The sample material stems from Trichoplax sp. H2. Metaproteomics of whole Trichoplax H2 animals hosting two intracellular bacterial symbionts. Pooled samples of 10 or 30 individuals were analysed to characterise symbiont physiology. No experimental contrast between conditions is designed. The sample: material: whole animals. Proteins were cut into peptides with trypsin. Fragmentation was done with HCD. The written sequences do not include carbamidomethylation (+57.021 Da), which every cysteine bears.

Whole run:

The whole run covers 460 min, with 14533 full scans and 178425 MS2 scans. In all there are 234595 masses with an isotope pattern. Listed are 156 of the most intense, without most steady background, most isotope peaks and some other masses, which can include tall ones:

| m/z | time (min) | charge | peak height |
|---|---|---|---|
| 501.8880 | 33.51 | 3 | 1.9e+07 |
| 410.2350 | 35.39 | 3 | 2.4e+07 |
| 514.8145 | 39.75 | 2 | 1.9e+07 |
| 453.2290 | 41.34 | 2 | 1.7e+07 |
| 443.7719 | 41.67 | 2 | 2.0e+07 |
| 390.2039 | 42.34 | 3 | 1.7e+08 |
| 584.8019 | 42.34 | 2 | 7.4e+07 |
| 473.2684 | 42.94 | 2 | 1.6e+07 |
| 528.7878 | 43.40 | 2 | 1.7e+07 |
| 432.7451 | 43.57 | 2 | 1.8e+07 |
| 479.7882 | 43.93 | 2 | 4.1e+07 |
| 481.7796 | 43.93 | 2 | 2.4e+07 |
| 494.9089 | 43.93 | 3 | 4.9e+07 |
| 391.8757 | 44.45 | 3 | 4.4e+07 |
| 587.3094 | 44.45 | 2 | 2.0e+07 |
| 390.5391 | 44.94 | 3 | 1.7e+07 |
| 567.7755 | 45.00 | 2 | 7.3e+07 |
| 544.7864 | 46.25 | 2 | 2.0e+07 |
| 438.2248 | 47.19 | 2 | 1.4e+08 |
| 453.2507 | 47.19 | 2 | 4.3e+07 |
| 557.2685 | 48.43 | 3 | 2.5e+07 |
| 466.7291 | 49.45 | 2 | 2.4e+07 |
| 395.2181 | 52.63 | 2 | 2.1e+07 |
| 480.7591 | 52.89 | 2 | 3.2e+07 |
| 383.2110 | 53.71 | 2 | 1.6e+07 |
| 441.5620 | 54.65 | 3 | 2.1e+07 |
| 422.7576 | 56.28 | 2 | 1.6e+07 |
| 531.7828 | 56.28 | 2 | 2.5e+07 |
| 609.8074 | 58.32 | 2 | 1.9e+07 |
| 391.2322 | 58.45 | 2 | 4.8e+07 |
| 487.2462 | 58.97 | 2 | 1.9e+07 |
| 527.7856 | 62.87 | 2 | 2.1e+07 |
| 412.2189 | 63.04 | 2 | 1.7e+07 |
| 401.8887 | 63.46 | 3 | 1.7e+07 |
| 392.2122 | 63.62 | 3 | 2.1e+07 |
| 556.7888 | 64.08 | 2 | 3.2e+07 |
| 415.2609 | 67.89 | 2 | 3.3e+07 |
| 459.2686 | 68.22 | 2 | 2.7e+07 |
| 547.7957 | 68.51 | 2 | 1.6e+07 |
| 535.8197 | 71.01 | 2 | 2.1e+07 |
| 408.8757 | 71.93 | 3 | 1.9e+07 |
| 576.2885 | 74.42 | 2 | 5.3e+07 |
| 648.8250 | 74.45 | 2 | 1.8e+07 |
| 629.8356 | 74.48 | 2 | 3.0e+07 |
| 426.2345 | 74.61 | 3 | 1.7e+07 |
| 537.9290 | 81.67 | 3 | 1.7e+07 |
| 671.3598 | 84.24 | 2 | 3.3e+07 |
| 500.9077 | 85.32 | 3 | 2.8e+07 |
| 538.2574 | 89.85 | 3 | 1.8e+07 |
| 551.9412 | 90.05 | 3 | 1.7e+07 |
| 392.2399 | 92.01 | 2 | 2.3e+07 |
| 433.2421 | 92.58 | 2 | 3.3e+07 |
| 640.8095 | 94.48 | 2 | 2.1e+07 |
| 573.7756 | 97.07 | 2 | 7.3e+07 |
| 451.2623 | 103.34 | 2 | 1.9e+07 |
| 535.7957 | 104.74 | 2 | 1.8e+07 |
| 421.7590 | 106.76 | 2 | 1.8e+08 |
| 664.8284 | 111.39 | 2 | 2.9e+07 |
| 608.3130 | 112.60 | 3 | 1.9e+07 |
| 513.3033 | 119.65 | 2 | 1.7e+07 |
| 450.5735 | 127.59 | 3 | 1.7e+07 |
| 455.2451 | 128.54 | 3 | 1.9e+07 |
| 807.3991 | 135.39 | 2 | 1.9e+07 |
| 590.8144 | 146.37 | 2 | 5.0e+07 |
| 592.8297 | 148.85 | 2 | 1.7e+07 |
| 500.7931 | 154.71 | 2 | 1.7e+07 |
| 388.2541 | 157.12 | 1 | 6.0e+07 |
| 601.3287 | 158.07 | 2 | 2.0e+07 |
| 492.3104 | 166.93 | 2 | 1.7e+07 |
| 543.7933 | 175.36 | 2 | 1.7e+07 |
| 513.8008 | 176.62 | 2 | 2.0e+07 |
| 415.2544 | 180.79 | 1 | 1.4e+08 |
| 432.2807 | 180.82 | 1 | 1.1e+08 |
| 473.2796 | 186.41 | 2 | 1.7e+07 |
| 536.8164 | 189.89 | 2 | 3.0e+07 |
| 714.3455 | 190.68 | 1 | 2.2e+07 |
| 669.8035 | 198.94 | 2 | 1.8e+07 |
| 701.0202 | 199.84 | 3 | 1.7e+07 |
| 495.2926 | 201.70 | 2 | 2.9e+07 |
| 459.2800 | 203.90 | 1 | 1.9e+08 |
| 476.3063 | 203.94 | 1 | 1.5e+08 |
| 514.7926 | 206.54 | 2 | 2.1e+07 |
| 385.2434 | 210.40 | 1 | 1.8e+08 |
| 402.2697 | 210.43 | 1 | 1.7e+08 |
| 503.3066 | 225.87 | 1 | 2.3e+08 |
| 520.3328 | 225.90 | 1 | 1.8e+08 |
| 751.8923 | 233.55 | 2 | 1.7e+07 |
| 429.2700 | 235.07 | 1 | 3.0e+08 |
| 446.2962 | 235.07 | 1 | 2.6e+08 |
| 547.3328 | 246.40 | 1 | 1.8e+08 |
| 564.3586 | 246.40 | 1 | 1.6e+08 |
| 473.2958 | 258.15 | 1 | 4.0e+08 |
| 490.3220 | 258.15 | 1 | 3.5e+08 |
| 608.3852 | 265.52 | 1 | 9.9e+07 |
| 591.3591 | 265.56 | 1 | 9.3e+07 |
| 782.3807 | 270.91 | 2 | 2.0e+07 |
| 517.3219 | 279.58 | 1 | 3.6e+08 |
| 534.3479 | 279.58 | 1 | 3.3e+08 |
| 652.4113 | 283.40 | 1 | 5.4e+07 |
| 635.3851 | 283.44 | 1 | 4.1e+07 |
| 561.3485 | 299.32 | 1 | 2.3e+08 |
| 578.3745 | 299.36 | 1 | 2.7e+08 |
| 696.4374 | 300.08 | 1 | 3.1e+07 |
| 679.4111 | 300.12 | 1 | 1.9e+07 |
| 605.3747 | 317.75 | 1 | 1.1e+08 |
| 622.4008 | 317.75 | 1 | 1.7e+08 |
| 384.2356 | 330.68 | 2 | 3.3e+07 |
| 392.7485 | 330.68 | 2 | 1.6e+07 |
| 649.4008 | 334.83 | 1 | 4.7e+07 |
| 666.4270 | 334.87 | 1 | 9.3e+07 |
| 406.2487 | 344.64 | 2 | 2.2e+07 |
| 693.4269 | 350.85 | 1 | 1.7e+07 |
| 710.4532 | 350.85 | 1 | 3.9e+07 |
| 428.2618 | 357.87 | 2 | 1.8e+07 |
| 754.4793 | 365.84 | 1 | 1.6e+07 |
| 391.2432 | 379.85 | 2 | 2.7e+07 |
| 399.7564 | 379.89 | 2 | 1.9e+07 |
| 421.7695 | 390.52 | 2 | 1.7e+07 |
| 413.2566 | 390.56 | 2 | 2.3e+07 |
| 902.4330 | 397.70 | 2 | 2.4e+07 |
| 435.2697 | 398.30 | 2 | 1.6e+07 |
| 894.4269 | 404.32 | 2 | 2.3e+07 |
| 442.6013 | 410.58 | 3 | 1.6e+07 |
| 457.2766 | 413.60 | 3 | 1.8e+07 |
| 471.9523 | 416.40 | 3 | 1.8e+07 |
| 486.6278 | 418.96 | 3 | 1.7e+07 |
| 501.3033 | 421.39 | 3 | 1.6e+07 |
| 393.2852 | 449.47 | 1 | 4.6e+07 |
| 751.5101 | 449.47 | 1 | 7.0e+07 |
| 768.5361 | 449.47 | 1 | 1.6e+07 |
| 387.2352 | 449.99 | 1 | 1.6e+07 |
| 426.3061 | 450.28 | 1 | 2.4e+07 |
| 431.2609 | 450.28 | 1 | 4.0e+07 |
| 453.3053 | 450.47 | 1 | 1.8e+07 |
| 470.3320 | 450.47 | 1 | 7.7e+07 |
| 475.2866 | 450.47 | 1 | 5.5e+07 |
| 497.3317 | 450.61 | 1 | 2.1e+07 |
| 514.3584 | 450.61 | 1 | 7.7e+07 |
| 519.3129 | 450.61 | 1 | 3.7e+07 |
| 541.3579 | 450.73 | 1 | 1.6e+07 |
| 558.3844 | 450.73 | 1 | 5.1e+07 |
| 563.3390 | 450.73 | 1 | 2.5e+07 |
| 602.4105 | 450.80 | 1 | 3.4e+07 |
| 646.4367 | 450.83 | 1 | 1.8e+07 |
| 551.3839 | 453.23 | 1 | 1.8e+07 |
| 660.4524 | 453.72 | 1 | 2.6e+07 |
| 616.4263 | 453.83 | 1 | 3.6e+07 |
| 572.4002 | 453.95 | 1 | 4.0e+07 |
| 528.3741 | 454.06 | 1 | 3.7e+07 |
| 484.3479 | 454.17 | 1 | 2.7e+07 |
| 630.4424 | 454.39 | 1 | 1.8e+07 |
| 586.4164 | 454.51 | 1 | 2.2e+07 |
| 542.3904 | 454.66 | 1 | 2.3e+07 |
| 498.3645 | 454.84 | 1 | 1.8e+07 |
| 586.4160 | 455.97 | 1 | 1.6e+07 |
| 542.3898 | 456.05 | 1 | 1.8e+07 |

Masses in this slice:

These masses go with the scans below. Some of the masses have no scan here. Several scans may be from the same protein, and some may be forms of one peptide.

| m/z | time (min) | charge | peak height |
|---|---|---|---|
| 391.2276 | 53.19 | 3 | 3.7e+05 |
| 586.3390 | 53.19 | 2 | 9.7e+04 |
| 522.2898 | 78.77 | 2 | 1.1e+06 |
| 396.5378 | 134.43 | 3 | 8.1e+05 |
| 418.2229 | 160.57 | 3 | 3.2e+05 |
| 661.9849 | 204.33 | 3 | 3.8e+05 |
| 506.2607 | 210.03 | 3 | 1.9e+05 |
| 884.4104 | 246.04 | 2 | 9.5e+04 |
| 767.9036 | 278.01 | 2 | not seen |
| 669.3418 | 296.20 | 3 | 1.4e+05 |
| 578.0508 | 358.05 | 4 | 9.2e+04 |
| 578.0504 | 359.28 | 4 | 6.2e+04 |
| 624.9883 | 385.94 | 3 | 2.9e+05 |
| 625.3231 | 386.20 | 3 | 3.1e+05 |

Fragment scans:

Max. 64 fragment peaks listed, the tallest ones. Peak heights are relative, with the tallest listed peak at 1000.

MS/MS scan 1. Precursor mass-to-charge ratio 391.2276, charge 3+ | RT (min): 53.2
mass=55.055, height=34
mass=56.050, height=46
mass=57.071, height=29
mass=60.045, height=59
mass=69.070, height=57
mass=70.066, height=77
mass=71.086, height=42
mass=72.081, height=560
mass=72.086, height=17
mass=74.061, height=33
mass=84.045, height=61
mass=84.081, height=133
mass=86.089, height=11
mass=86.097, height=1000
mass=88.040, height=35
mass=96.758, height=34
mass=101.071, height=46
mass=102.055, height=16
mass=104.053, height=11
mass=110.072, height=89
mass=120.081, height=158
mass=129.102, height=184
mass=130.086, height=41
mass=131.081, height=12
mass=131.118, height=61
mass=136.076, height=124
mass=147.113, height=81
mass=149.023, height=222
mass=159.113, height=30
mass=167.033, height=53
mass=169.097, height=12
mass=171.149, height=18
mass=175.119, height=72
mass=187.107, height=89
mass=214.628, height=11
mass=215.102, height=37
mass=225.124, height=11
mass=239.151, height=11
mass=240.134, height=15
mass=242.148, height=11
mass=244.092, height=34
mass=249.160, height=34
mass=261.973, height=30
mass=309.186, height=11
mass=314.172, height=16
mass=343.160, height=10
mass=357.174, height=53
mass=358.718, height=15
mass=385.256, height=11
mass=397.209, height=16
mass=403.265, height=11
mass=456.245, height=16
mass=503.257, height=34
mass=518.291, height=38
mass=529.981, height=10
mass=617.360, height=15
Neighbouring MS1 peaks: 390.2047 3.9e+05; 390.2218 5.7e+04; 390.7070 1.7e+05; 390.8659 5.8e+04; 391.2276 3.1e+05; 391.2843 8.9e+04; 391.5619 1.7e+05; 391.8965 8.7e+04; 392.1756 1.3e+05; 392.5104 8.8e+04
Peptide: IQDVVVDQKK
Assignment confidence: almost certain, 99%
From: Obg-like ATPase 1 (TRIADDRAFT_30808, B3S896, Trichoplax adhaerens)
Fragment matches:
- 147.113: y1
- 74.061: y1²⁺
- 403.265: y3
- 518.291: y4
- 617.360: y5
- 309.186: y5²⁺
- 358.718: y6²⁺
- 242.148: b2
- 357.174: b3
- 456.245: b4
- 129.102: y1-H2O
- 130.086: y1-NH3
- 385.256: y3-H2O
- 225.124: b2-NH3
- 187.107: internal DV-CO
- 215.102: internal DV
- 244.092: internal QD
- 314.172: internal DVV
- 343.160: internal QDV
- 72.081: Imm-V
- 84.045: Imm-Q-NH3
- 84.081: Imm-K-NH3
- 86.097: Imm-L/I
- 88.040: Imm-D
- 101.071: Imm-Q

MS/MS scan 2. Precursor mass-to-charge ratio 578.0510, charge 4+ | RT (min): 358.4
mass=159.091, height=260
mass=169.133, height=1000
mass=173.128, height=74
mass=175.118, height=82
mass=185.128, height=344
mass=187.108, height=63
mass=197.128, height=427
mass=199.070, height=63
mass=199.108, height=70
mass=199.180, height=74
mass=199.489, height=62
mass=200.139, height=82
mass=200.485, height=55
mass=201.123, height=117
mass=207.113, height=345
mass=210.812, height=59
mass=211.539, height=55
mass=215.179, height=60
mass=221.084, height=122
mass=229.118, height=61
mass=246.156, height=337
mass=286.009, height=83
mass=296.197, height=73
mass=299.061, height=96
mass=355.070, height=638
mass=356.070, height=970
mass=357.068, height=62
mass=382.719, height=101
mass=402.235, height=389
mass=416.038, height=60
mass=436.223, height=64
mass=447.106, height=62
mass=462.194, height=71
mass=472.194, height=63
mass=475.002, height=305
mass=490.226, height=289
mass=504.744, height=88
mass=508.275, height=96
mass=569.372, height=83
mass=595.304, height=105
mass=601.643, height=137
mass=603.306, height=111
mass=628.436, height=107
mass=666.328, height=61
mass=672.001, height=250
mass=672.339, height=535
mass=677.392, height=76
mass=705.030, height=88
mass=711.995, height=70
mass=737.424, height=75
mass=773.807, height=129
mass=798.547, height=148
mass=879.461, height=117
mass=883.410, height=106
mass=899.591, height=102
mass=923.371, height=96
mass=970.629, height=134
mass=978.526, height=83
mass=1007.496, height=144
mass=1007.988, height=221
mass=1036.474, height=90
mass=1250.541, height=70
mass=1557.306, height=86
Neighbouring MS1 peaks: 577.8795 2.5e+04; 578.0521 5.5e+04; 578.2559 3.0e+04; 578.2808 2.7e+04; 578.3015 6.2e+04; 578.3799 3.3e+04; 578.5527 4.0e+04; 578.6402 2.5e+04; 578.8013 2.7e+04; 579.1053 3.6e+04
Peptide: VPVPDERYDFLVDSFKPASK
Assignment confidence: highly likely, 90%
From: Obg-like ATPase 1 (TRIADDRAFT_30808, B3S896, Trichoplax adhaerens)
Fragment matches:
- 402.235: y4
- 677.392: y6
- 382.719: y7²⁺
- 879.461: y8
- 978.526: y9
- 1007.496: y17²⁺
- 672.001: y17³⁺
- 705.030: y18³⁺
- 197.128: b2
- 296.197: b3
- 508.275: b5
- 666.328: b11²⁺
- 169.133: a2
- 672.339: y17³⁺ isotope

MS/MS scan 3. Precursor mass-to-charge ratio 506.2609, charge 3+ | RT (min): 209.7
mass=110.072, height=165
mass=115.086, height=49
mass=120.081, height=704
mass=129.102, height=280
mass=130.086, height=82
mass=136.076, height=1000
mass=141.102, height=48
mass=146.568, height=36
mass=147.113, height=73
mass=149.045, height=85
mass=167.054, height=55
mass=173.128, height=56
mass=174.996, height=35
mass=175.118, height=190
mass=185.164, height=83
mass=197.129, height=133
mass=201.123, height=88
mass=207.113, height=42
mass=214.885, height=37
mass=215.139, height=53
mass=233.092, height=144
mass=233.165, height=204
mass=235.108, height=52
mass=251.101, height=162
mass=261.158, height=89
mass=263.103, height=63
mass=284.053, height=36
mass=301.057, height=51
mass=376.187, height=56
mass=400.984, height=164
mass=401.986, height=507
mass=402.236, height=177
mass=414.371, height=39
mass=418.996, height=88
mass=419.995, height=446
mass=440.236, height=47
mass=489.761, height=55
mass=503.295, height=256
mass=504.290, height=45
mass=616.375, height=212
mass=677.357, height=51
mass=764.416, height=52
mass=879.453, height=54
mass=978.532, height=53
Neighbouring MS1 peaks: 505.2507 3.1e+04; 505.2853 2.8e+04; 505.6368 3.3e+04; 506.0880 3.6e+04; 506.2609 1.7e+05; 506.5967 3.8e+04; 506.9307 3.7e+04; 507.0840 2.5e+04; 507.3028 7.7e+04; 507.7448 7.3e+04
Against scan 2, the neutral mass is about 792.41 Da lighter. The peaks in common include that scan's y4, y8 and y9.
Peptide: YDFLVDSFKPASK
Assignment confidence: almost certain, 99%
From: Obg-like ATPase 1 (TRIADDRAFT_30808, B3S896, Trichoplax adhaerens)
Fragment matches:
- 147.113: y1
- 402.236: y4
- 764.416: y7
- 879.453: y8
- 440.236: y8²⁺
- 978.532: y9
- 489.761: y9²⁺
- 677.357: y12²⁺
- 129.102: y1-H2O
- 130.086: y1-NH3
- 251.101: a2
- 376.187: internal DFL
- 120.081: Imm-F
- 136.076: Imm-Y

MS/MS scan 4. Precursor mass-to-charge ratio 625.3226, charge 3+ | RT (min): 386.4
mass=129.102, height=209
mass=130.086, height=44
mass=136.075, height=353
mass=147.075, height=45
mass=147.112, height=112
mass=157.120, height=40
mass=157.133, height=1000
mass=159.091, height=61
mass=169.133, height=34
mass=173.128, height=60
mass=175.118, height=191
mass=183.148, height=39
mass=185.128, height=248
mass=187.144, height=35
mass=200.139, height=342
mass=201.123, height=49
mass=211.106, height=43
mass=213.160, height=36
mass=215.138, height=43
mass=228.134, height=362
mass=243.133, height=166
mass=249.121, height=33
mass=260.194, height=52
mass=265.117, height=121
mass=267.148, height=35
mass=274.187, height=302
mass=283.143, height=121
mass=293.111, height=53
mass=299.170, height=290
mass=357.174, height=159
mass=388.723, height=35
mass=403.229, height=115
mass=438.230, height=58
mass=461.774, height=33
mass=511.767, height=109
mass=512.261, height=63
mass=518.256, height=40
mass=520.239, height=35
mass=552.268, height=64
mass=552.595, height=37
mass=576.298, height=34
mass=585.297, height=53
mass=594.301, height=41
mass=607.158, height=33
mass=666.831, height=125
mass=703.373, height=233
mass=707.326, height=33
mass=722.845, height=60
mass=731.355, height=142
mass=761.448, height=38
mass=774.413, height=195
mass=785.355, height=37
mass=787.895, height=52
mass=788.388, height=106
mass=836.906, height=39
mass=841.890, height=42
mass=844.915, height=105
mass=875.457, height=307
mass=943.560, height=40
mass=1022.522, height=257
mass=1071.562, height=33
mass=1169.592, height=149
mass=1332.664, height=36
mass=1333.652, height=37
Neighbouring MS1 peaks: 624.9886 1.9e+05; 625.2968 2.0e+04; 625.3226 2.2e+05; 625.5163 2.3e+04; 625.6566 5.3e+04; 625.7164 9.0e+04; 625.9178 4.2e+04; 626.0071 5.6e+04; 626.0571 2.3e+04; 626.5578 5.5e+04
Peptide: ALNLEYFFTAGKDEVR isolated at M+1
Assignment confidence: almost certain, 99%
From: Obg-like ATPase 1 (TRIADDRAFT_30808, B3S896, Trichoplax adhaerens)
Fragment matches:
- 175.118: y1
- 274.187: y2
- 403.229: y3
- 518.256: y4
- 703.373: y6
- 774.413: y7
- 875.457: y8
- 438.230: y8²⁺
- 1022.522: y9
- 511.767: y9²⁺
- 1169.592: y10
- 585.297: y10²⁺
- 1332.664: y11
- 666.831: y11²⁺
- 731.355: y12²⁺
- 787.895: y13²⁺
- 844.915: y14²⁺
- 185.128: b2
- 299.170: b3
- 576.298: y10-H2O²⁺
- 722.845: y12-NH3²⁺
- 157.133: a2
- 200.139: internal LN-CO
- 215.138: internal LE-CO
- 228.134: internal LN
- 243.133: internal LE
- 249.121: internal FT
- 265.117: internal EY-CO
- 293.111: internal EY
- 357.174: internal NLE
- 520.239: internal NLEY
- 136.075: Imm-Y

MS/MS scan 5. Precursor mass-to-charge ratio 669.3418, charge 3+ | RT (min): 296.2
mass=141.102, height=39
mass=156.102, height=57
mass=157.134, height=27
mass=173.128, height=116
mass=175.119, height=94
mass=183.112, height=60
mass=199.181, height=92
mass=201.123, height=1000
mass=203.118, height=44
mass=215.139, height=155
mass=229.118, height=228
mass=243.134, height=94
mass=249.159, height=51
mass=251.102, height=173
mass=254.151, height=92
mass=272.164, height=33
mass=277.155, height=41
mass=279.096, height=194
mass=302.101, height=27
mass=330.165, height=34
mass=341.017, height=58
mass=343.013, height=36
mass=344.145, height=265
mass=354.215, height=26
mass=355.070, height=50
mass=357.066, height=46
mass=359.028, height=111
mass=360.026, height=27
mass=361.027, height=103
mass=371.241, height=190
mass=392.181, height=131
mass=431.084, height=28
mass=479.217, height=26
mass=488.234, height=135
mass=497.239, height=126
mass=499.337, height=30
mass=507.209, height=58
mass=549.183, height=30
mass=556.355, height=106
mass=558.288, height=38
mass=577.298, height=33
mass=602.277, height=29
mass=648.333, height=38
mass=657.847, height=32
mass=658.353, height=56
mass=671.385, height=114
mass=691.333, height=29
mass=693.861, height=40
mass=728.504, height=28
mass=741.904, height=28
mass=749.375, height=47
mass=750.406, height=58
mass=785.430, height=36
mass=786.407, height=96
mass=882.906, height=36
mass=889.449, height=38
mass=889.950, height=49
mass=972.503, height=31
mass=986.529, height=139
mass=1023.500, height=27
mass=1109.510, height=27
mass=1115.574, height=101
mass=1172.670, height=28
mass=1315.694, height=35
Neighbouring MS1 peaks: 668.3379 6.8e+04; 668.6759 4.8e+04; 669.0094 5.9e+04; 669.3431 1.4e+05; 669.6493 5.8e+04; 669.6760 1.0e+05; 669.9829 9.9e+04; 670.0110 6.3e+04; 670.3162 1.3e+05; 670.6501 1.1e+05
Peptide: none found

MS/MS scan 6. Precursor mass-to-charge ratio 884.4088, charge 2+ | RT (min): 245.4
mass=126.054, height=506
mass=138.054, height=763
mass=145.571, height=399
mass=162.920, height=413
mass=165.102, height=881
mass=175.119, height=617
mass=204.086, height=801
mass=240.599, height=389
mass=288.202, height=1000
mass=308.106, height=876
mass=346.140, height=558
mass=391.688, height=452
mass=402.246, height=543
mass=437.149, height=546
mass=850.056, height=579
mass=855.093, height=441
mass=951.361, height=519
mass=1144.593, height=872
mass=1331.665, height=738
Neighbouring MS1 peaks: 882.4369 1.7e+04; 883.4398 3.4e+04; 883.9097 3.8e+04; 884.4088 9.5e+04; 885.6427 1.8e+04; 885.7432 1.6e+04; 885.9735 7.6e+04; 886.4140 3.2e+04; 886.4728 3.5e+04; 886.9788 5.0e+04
Peptide: FCEWGTNEIEVLNR isolated at M+1
Assignment confidence: more likely than not, 75%
From: Obg-like ATPase 1 (TRIADDRAFT_30808, B3S896, Trichoplax adhaerens), if the peptide is right
Fragment matches:
- 175.119: y1
- 402.246: y3
- 1144.593: y10
- 308.106: b2
- 437.149: b3

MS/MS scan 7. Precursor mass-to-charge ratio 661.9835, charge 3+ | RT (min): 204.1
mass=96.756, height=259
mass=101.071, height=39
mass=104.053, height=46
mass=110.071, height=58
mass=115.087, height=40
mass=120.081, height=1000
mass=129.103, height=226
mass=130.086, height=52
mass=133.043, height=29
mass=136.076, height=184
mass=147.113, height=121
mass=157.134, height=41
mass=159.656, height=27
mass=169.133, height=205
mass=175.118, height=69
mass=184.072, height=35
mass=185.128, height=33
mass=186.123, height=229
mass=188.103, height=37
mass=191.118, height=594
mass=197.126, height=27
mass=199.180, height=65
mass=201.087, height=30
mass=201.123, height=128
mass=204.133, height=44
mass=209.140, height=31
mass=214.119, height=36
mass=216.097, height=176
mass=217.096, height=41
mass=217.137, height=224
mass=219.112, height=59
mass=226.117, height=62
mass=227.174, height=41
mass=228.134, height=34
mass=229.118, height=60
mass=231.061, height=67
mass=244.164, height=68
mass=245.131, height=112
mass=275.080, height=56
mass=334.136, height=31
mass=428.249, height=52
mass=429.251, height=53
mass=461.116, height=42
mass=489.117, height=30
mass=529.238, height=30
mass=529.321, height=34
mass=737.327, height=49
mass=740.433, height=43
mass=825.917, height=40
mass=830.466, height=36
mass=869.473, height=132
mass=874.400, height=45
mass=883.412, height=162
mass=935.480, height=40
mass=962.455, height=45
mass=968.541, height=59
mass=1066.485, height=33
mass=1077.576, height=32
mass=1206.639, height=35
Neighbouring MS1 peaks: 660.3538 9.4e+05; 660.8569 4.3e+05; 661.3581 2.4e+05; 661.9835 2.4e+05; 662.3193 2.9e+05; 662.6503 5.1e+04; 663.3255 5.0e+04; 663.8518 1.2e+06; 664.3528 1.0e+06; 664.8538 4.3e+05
Peptide: AFDDDDVTHVEGVVNPVR
Assignment confidence: highly likely, 90%
From: Obg-like ATPase 1 (TRIADDRAFT_30808, B3S896, Trichoplax adhaerens)
Fragment matches:
- 175.118: y1
- 186.123: y3²⁺
- 740.433: y7
- 869.473: y8
- 968.541: y9
- 1206.639: y11
- 825.917: y15²⁺
- 883.412: y16²⁺
- 219.112: b2
- 334.136: b3
- 874.400: y16-H2O²⁺
- 191.118: a2
- 169.133: internal PV-CO
- 197.126: internal PV
- 201.123: internal VT
- 214.119: internal VN
- 229.118: internal VE
- 231.061: internal DD
- 110.071: Imm-H
- 120.081: Imm-F

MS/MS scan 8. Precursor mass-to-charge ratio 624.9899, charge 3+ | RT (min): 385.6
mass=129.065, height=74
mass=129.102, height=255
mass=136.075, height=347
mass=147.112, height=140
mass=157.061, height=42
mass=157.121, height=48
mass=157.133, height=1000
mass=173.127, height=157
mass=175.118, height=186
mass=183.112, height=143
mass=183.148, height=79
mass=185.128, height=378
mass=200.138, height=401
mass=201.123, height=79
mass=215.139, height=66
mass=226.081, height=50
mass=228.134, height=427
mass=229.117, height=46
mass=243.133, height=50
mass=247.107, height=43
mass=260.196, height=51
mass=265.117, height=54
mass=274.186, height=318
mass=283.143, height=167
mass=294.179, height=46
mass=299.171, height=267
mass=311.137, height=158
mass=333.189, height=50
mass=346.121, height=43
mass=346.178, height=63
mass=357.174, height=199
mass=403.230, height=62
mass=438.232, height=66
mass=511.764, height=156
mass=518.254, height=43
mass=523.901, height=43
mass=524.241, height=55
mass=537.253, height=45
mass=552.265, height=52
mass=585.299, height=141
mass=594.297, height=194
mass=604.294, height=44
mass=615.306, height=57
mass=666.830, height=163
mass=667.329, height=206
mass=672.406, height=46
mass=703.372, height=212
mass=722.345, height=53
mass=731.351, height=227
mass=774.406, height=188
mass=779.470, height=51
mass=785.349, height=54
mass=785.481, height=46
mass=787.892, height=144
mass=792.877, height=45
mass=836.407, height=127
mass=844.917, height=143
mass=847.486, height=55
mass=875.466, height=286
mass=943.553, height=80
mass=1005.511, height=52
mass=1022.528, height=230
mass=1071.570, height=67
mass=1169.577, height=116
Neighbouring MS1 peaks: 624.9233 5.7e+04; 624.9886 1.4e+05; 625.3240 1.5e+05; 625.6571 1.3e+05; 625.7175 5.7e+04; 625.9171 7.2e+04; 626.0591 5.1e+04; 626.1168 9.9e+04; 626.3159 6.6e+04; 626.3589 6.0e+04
Peptide: ALNLEYFFTAGKDEVR
Assignment confidence: almost certain, 99%
From: Obg-like ATPase 1 (TRIADDRAFT_30808, B3S896, Trichoplax adhaerens)
Fragment matches:
- 175.118: y1
- 274.186: y2
- 403.230: y3
- 518.254: y4
- 703.372: y6
- 774.406: y7
- 875.466: y8
- 438.232: y8²⁺
- 1022.528: y9
- 511.764: y9²⁺
- 1169.577: y10
- 585.299: y10²⁺
- 666.830: y11²⁺
- 731.351: y12²⁺
- 787.892: y13²⁺
- 844.917: y14²⁺
- 185.128: b2
- 299.171: b3
- 1005.511: y9-NH3
- 722.345: y12-H2O²⁺
- 836.407: y14-NH3²⁺
- 157.133: a2
- 129.065: internal AG
- 200.138: internal LN-CO
- 201.123: internal EV-CO
- 215.139: internal LE-CO
- 228.134: internal LN
- 229.117: internal EV
- 243.133: internal LE
- 283.143: internal YF-CO
- 311.137: internal YF
- 357.174: internal NLE
- 136.075: Imm-Y
- 667.329: y11²⁺ isotope

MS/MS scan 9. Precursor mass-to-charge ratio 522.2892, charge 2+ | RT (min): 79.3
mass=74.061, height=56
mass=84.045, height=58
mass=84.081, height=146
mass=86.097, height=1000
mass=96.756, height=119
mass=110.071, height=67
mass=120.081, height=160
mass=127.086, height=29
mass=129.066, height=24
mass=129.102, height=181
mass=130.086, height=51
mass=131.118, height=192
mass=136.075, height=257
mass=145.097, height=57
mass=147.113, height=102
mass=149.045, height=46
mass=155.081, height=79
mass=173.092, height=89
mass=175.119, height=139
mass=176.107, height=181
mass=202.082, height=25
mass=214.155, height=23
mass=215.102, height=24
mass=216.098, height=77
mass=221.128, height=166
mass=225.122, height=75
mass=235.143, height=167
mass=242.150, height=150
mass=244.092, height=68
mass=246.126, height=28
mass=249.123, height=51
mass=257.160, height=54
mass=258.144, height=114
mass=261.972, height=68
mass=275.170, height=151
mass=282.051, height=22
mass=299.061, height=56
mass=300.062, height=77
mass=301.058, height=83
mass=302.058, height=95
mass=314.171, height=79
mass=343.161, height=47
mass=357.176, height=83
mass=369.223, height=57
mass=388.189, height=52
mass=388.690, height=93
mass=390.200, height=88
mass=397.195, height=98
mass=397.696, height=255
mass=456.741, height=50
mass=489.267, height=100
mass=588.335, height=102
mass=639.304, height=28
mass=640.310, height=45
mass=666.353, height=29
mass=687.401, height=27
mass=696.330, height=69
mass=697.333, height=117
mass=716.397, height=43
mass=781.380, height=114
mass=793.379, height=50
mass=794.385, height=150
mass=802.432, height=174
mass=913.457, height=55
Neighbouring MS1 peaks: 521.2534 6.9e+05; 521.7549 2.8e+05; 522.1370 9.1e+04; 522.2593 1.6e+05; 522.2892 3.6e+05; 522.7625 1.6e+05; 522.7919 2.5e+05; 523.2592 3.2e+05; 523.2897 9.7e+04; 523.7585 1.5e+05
Relative to scan 1, the neutral mass is about 128.10 Da lighter. The peaks in common include that scan's b2, b3 and y1. Shifted by that mass: that scan's y3 to 275.170 (y2 here), y4 to 390.200 (y3 here), y5 to 489.267 (y4 here).
Peptide: IQDVVVDQK
Assignment confidence: almost certain, 99%
From: Obg-like ATPase 1 (TRIADDRAFT_30808, B3S896, Trichoplax adhaerens)
Fragment matches:
- 147.113: y1
- 275.170: y2
- 390.200: y3
- 489.267: y4
- 588.335: y5
- 687.401: y6
- 802.432: y7
- 242.150: b2
- 357.176: b3
- 129.102: y1-H2O
- 130.086: y1-NH3
- 257.160: y2-H2O
- 258.144: y2-NH3
- 913.457: y8-NH3
- 456.741: y8-H2O²⁺
- 225.122: b2-NH3
- 214.155: a2
- 314.171: internal DVV
- 343.161: internal QDV
- 84.045: Imm-Q-NH3
- 84.081: Imm-K-NH3
- 86.097: Imm-L/I

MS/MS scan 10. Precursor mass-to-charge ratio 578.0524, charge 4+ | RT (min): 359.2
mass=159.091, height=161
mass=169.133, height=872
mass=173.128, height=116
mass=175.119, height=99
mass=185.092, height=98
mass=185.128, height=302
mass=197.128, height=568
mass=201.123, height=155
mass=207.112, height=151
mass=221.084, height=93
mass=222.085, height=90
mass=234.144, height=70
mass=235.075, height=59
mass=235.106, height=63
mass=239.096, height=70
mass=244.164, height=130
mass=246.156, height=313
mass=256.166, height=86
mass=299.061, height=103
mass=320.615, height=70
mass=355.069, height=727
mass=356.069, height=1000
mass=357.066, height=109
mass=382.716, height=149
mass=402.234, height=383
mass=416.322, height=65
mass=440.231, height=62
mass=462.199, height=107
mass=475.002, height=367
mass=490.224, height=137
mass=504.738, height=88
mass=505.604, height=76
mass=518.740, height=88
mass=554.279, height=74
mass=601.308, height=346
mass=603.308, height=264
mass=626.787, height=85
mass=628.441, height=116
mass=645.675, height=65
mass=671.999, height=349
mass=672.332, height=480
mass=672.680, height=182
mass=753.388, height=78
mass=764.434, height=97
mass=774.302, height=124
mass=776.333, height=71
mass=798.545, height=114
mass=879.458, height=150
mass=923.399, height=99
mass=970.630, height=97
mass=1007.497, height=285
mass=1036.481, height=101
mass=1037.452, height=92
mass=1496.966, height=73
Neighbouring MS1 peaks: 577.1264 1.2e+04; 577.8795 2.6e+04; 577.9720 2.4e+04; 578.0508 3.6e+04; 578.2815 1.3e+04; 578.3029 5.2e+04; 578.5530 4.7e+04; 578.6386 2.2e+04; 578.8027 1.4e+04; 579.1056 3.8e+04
The same precursor as scan 2. The peaks in common include that scan's b2, y4, y7²⁺, y8, y17²⁺ and y17³⁺.
Peptide: VPVPDERYDFLVDSFKPASK
Assignment confidence: highly likely, 90%
From: Obg-like ATPase 1 (TRIADDRAFT_30808, B3S896, Trichoplax adhaerens)
Fragment matches:
- 234.144: y2
- 402.234: y4
- 764.434: y7
- 382.716: y7²⁺
- 879.458: y8
- 440.231: y8²⁺
- 601.308: y15³⁺
- 1007.497: y17²⁺
- 671.999: y17³⁺
- 197.128: b2
- 169.133: a2
- 672.332: y17³⁺ isotope

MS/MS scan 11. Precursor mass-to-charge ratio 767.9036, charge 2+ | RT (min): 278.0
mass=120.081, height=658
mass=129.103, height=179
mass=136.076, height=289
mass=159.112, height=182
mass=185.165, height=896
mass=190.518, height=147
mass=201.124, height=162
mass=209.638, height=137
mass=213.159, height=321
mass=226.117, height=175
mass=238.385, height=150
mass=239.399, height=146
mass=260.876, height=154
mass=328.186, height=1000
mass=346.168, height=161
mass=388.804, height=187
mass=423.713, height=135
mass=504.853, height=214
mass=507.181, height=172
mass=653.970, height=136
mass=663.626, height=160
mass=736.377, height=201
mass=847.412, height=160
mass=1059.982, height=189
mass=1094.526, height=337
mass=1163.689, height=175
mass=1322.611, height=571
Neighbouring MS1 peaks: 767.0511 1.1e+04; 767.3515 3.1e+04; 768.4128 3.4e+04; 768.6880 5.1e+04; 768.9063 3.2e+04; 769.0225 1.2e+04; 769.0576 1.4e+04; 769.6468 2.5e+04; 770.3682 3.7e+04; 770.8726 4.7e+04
Peptide: LVDLGATEAEEFLK
Assignment confidence: highly likely, 90%
From: Obg-like ATPase 1 (TRIADDRAFT_30808, B3S896, Trichoplax adhaerens)
Fragment matches:
- 736.377: y6
- 1094.526: y10
- 213.159: b2
- 328.186: b3
- 129.103: y1-H2O
- 847.412: y7-H2O
- 185.165: a2
- 120.081: Imm-F

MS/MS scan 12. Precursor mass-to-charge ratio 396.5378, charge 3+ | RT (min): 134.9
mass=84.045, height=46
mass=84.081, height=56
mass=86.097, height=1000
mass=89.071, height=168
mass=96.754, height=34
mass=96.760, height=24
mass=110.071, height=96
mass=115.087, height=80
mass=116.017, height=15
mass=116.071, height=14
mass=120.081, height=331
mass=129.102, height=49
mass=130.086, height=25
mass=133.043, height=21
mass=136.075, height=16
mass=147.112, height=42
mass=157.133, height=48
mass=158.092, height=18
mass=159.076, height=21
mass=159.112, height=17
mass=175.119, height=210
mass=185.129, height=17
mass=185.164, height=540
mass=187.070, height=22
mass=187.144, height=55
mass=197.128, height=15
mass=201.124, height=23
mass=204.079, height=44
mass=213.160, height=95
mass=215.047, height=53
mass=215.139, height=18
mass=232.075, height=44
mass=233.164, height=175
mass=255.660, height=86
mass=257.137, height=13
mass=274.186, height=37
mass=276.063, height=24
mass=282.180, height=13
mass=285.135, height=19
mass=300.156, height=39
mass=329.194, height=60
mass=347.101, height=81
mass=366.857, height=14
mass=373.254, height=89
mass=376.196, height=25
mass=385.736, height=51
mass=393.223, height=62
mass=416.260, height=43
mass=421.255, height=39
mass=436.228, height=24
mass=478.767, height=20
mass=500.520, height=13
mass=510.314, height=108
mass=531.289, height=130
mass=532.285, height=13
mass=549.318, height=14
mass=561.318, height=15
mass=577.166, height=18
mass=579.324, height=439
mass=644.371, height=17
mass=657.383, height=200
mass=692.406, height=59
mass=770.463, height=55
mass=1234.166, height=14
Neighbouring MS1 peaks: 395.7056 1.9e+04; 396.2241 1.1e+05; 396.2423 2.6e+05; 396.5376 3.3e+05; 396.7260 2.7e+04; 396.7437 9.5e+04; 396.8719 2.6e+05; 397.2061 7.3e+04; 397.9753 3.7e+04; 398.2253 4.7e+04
Peptide: ACDAIFHVVR
Assignment confidence: almost certain, 99%
From: Obg-like ATPase 1 (TRIADDRAFT_30808, B3S896, Trichoplax adhaerens)
Fragment matches:
- 175.119: y1
- 274.186: y2
- 373.254: y3
- 510.314: y4
- 255.660: y4²⁺
- 657.383: y5
- 329.194: y5²⁺
- 770.463: y6
- 385.736: y6²⁺
- 421.255: y7²⁺
- 478.767: y8²⁺
- 232.075: b2
- 347.101: b3
- 158.092: y1-NH3
- 204.079: a2
- 157.133: internal AI-CO
- 159.076: internal DA-CO
- 185.129: internal AI
- 187.070: internal DA
- 257.137: internal FH-CO
- 276.063: internal CD
- 285.135: internal FH
- 300.156: internal DAI
- 86.097: Imm-L/I
- 110.071: Imm-H
- 120.081: Imm-F
- 133.043: Imm-C(cam)

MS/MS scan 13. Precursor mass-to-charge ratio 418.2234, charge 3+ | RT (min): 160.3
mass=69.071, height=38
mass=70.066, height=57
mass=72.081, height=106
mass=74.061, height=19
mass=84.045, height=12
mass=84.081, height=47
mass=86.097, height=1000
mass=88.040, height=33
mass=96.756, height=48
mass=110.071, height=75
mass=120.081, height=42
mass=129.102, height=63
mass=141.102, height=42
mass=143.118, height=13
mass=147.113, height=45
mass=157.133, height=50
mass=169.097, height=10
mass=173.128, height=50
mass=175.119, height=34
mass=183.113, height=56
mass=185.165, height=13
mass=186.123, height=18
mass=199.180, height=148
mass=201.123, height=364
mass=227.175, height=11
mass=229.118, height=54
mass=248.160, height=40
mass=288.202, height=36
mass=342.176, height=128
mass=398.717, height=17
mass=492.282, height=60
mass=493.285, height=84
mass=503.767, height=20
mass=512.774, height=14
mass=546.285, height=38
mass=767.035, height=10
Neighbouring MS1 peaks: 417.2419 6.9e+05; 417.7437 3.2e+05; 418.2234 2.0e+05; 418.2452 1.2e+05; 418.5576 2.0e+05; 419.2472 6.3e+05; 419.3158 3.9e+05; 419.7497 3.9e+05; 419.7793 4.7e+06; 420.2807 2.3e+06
Peptide: DLEVIHEELR
Assignment confidence: almost certain, 98%
From: Obg-like ATPase 1 (TRIADDRAFT_30808, B3S896, Trichoplax adhaerens)
Fragment matches:
- 175.119: y1
- 288.202: y2
- 546.285: y4
- 342.176: y5²⁺
- 398.717: y6²⁺
- 512.774: y8²⁺
- 229.118: b2
- 503.767: y8-H2O²⁺
- 88.040: a1
- 201.123: a2
- 72.081: Imm-V
- 84.045: Imm-E-H2O
- 86.097: Imm-L/I
- 110.071: Imm-H

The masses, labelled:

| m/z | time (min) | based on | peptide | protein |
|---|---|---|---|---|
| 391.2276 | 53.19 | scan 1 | IQDVVVDQKK | Obg-like ATPase 1 (B3S896) |
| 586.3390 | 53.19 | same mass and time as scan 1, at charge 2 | IQDVVVDQKK | Obg-like ATPase 1 (B3S896) |
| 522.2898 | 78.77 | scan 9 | IQDVVVDQK | Obg-like ATPase 1 (B3S896) |
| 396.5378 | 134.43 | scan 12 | ACDAIFHVVR | Obg-like ATPase 1 (B3S896) |
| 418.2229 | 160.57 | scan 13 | DLEVIHEELR | Obg-like ATPase 1 (B3S896) |
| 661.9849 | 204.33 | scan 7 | AFDDDDVTHVEGVVNPVR | Obg-like ATPase 1 (B3S896) |
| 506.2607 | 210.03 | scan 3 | YDFLVDSFKPASK | Obg-like ATPase 1 (B3S896) |
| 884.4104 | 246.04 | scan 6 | FCEWGTNEIEVLNR isolated at M+1 (uncertain) | Obg-like ATPase 1 (B3S896), if the peptide is right |
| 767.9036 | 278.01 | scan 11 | LVDLGATEAEEFLK | Obg-like ATPase 1 (B3S896) |
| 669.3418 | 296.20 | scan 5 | unassigned | - |
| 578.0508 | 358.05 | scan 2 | VPVPDERYDFLVDSFKPASK | Obg-like ATPase 1 (B3S896) |
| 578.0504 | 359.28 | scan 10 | VPVPDERYDFLVDSFKPASK | Obg-like ATPase 1 (B3S896) |
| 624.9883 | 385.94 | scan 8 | ALNLEYFFTAGKDEVR | Obg-like ATPase 1 (B3S896) |
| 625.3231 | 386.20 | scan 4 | ALNLEYFFTAGKDEVR isolated at M+1 | Obg-like ATPase 1 (B3S896) |

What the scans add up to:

- Scans 1, 2, 3, 4, 7, 8, 9, 10, 11, 12 and 13: 9 peptides of Obg-like ATPase 1 (TRIADDRAFT_30808, B3S896, Trichoplax adhaerens). These scans cover residues 57-76, 109-146, 178-187, 259-272 and 290-305 of its 386 residues. Scan 6 may belong here too.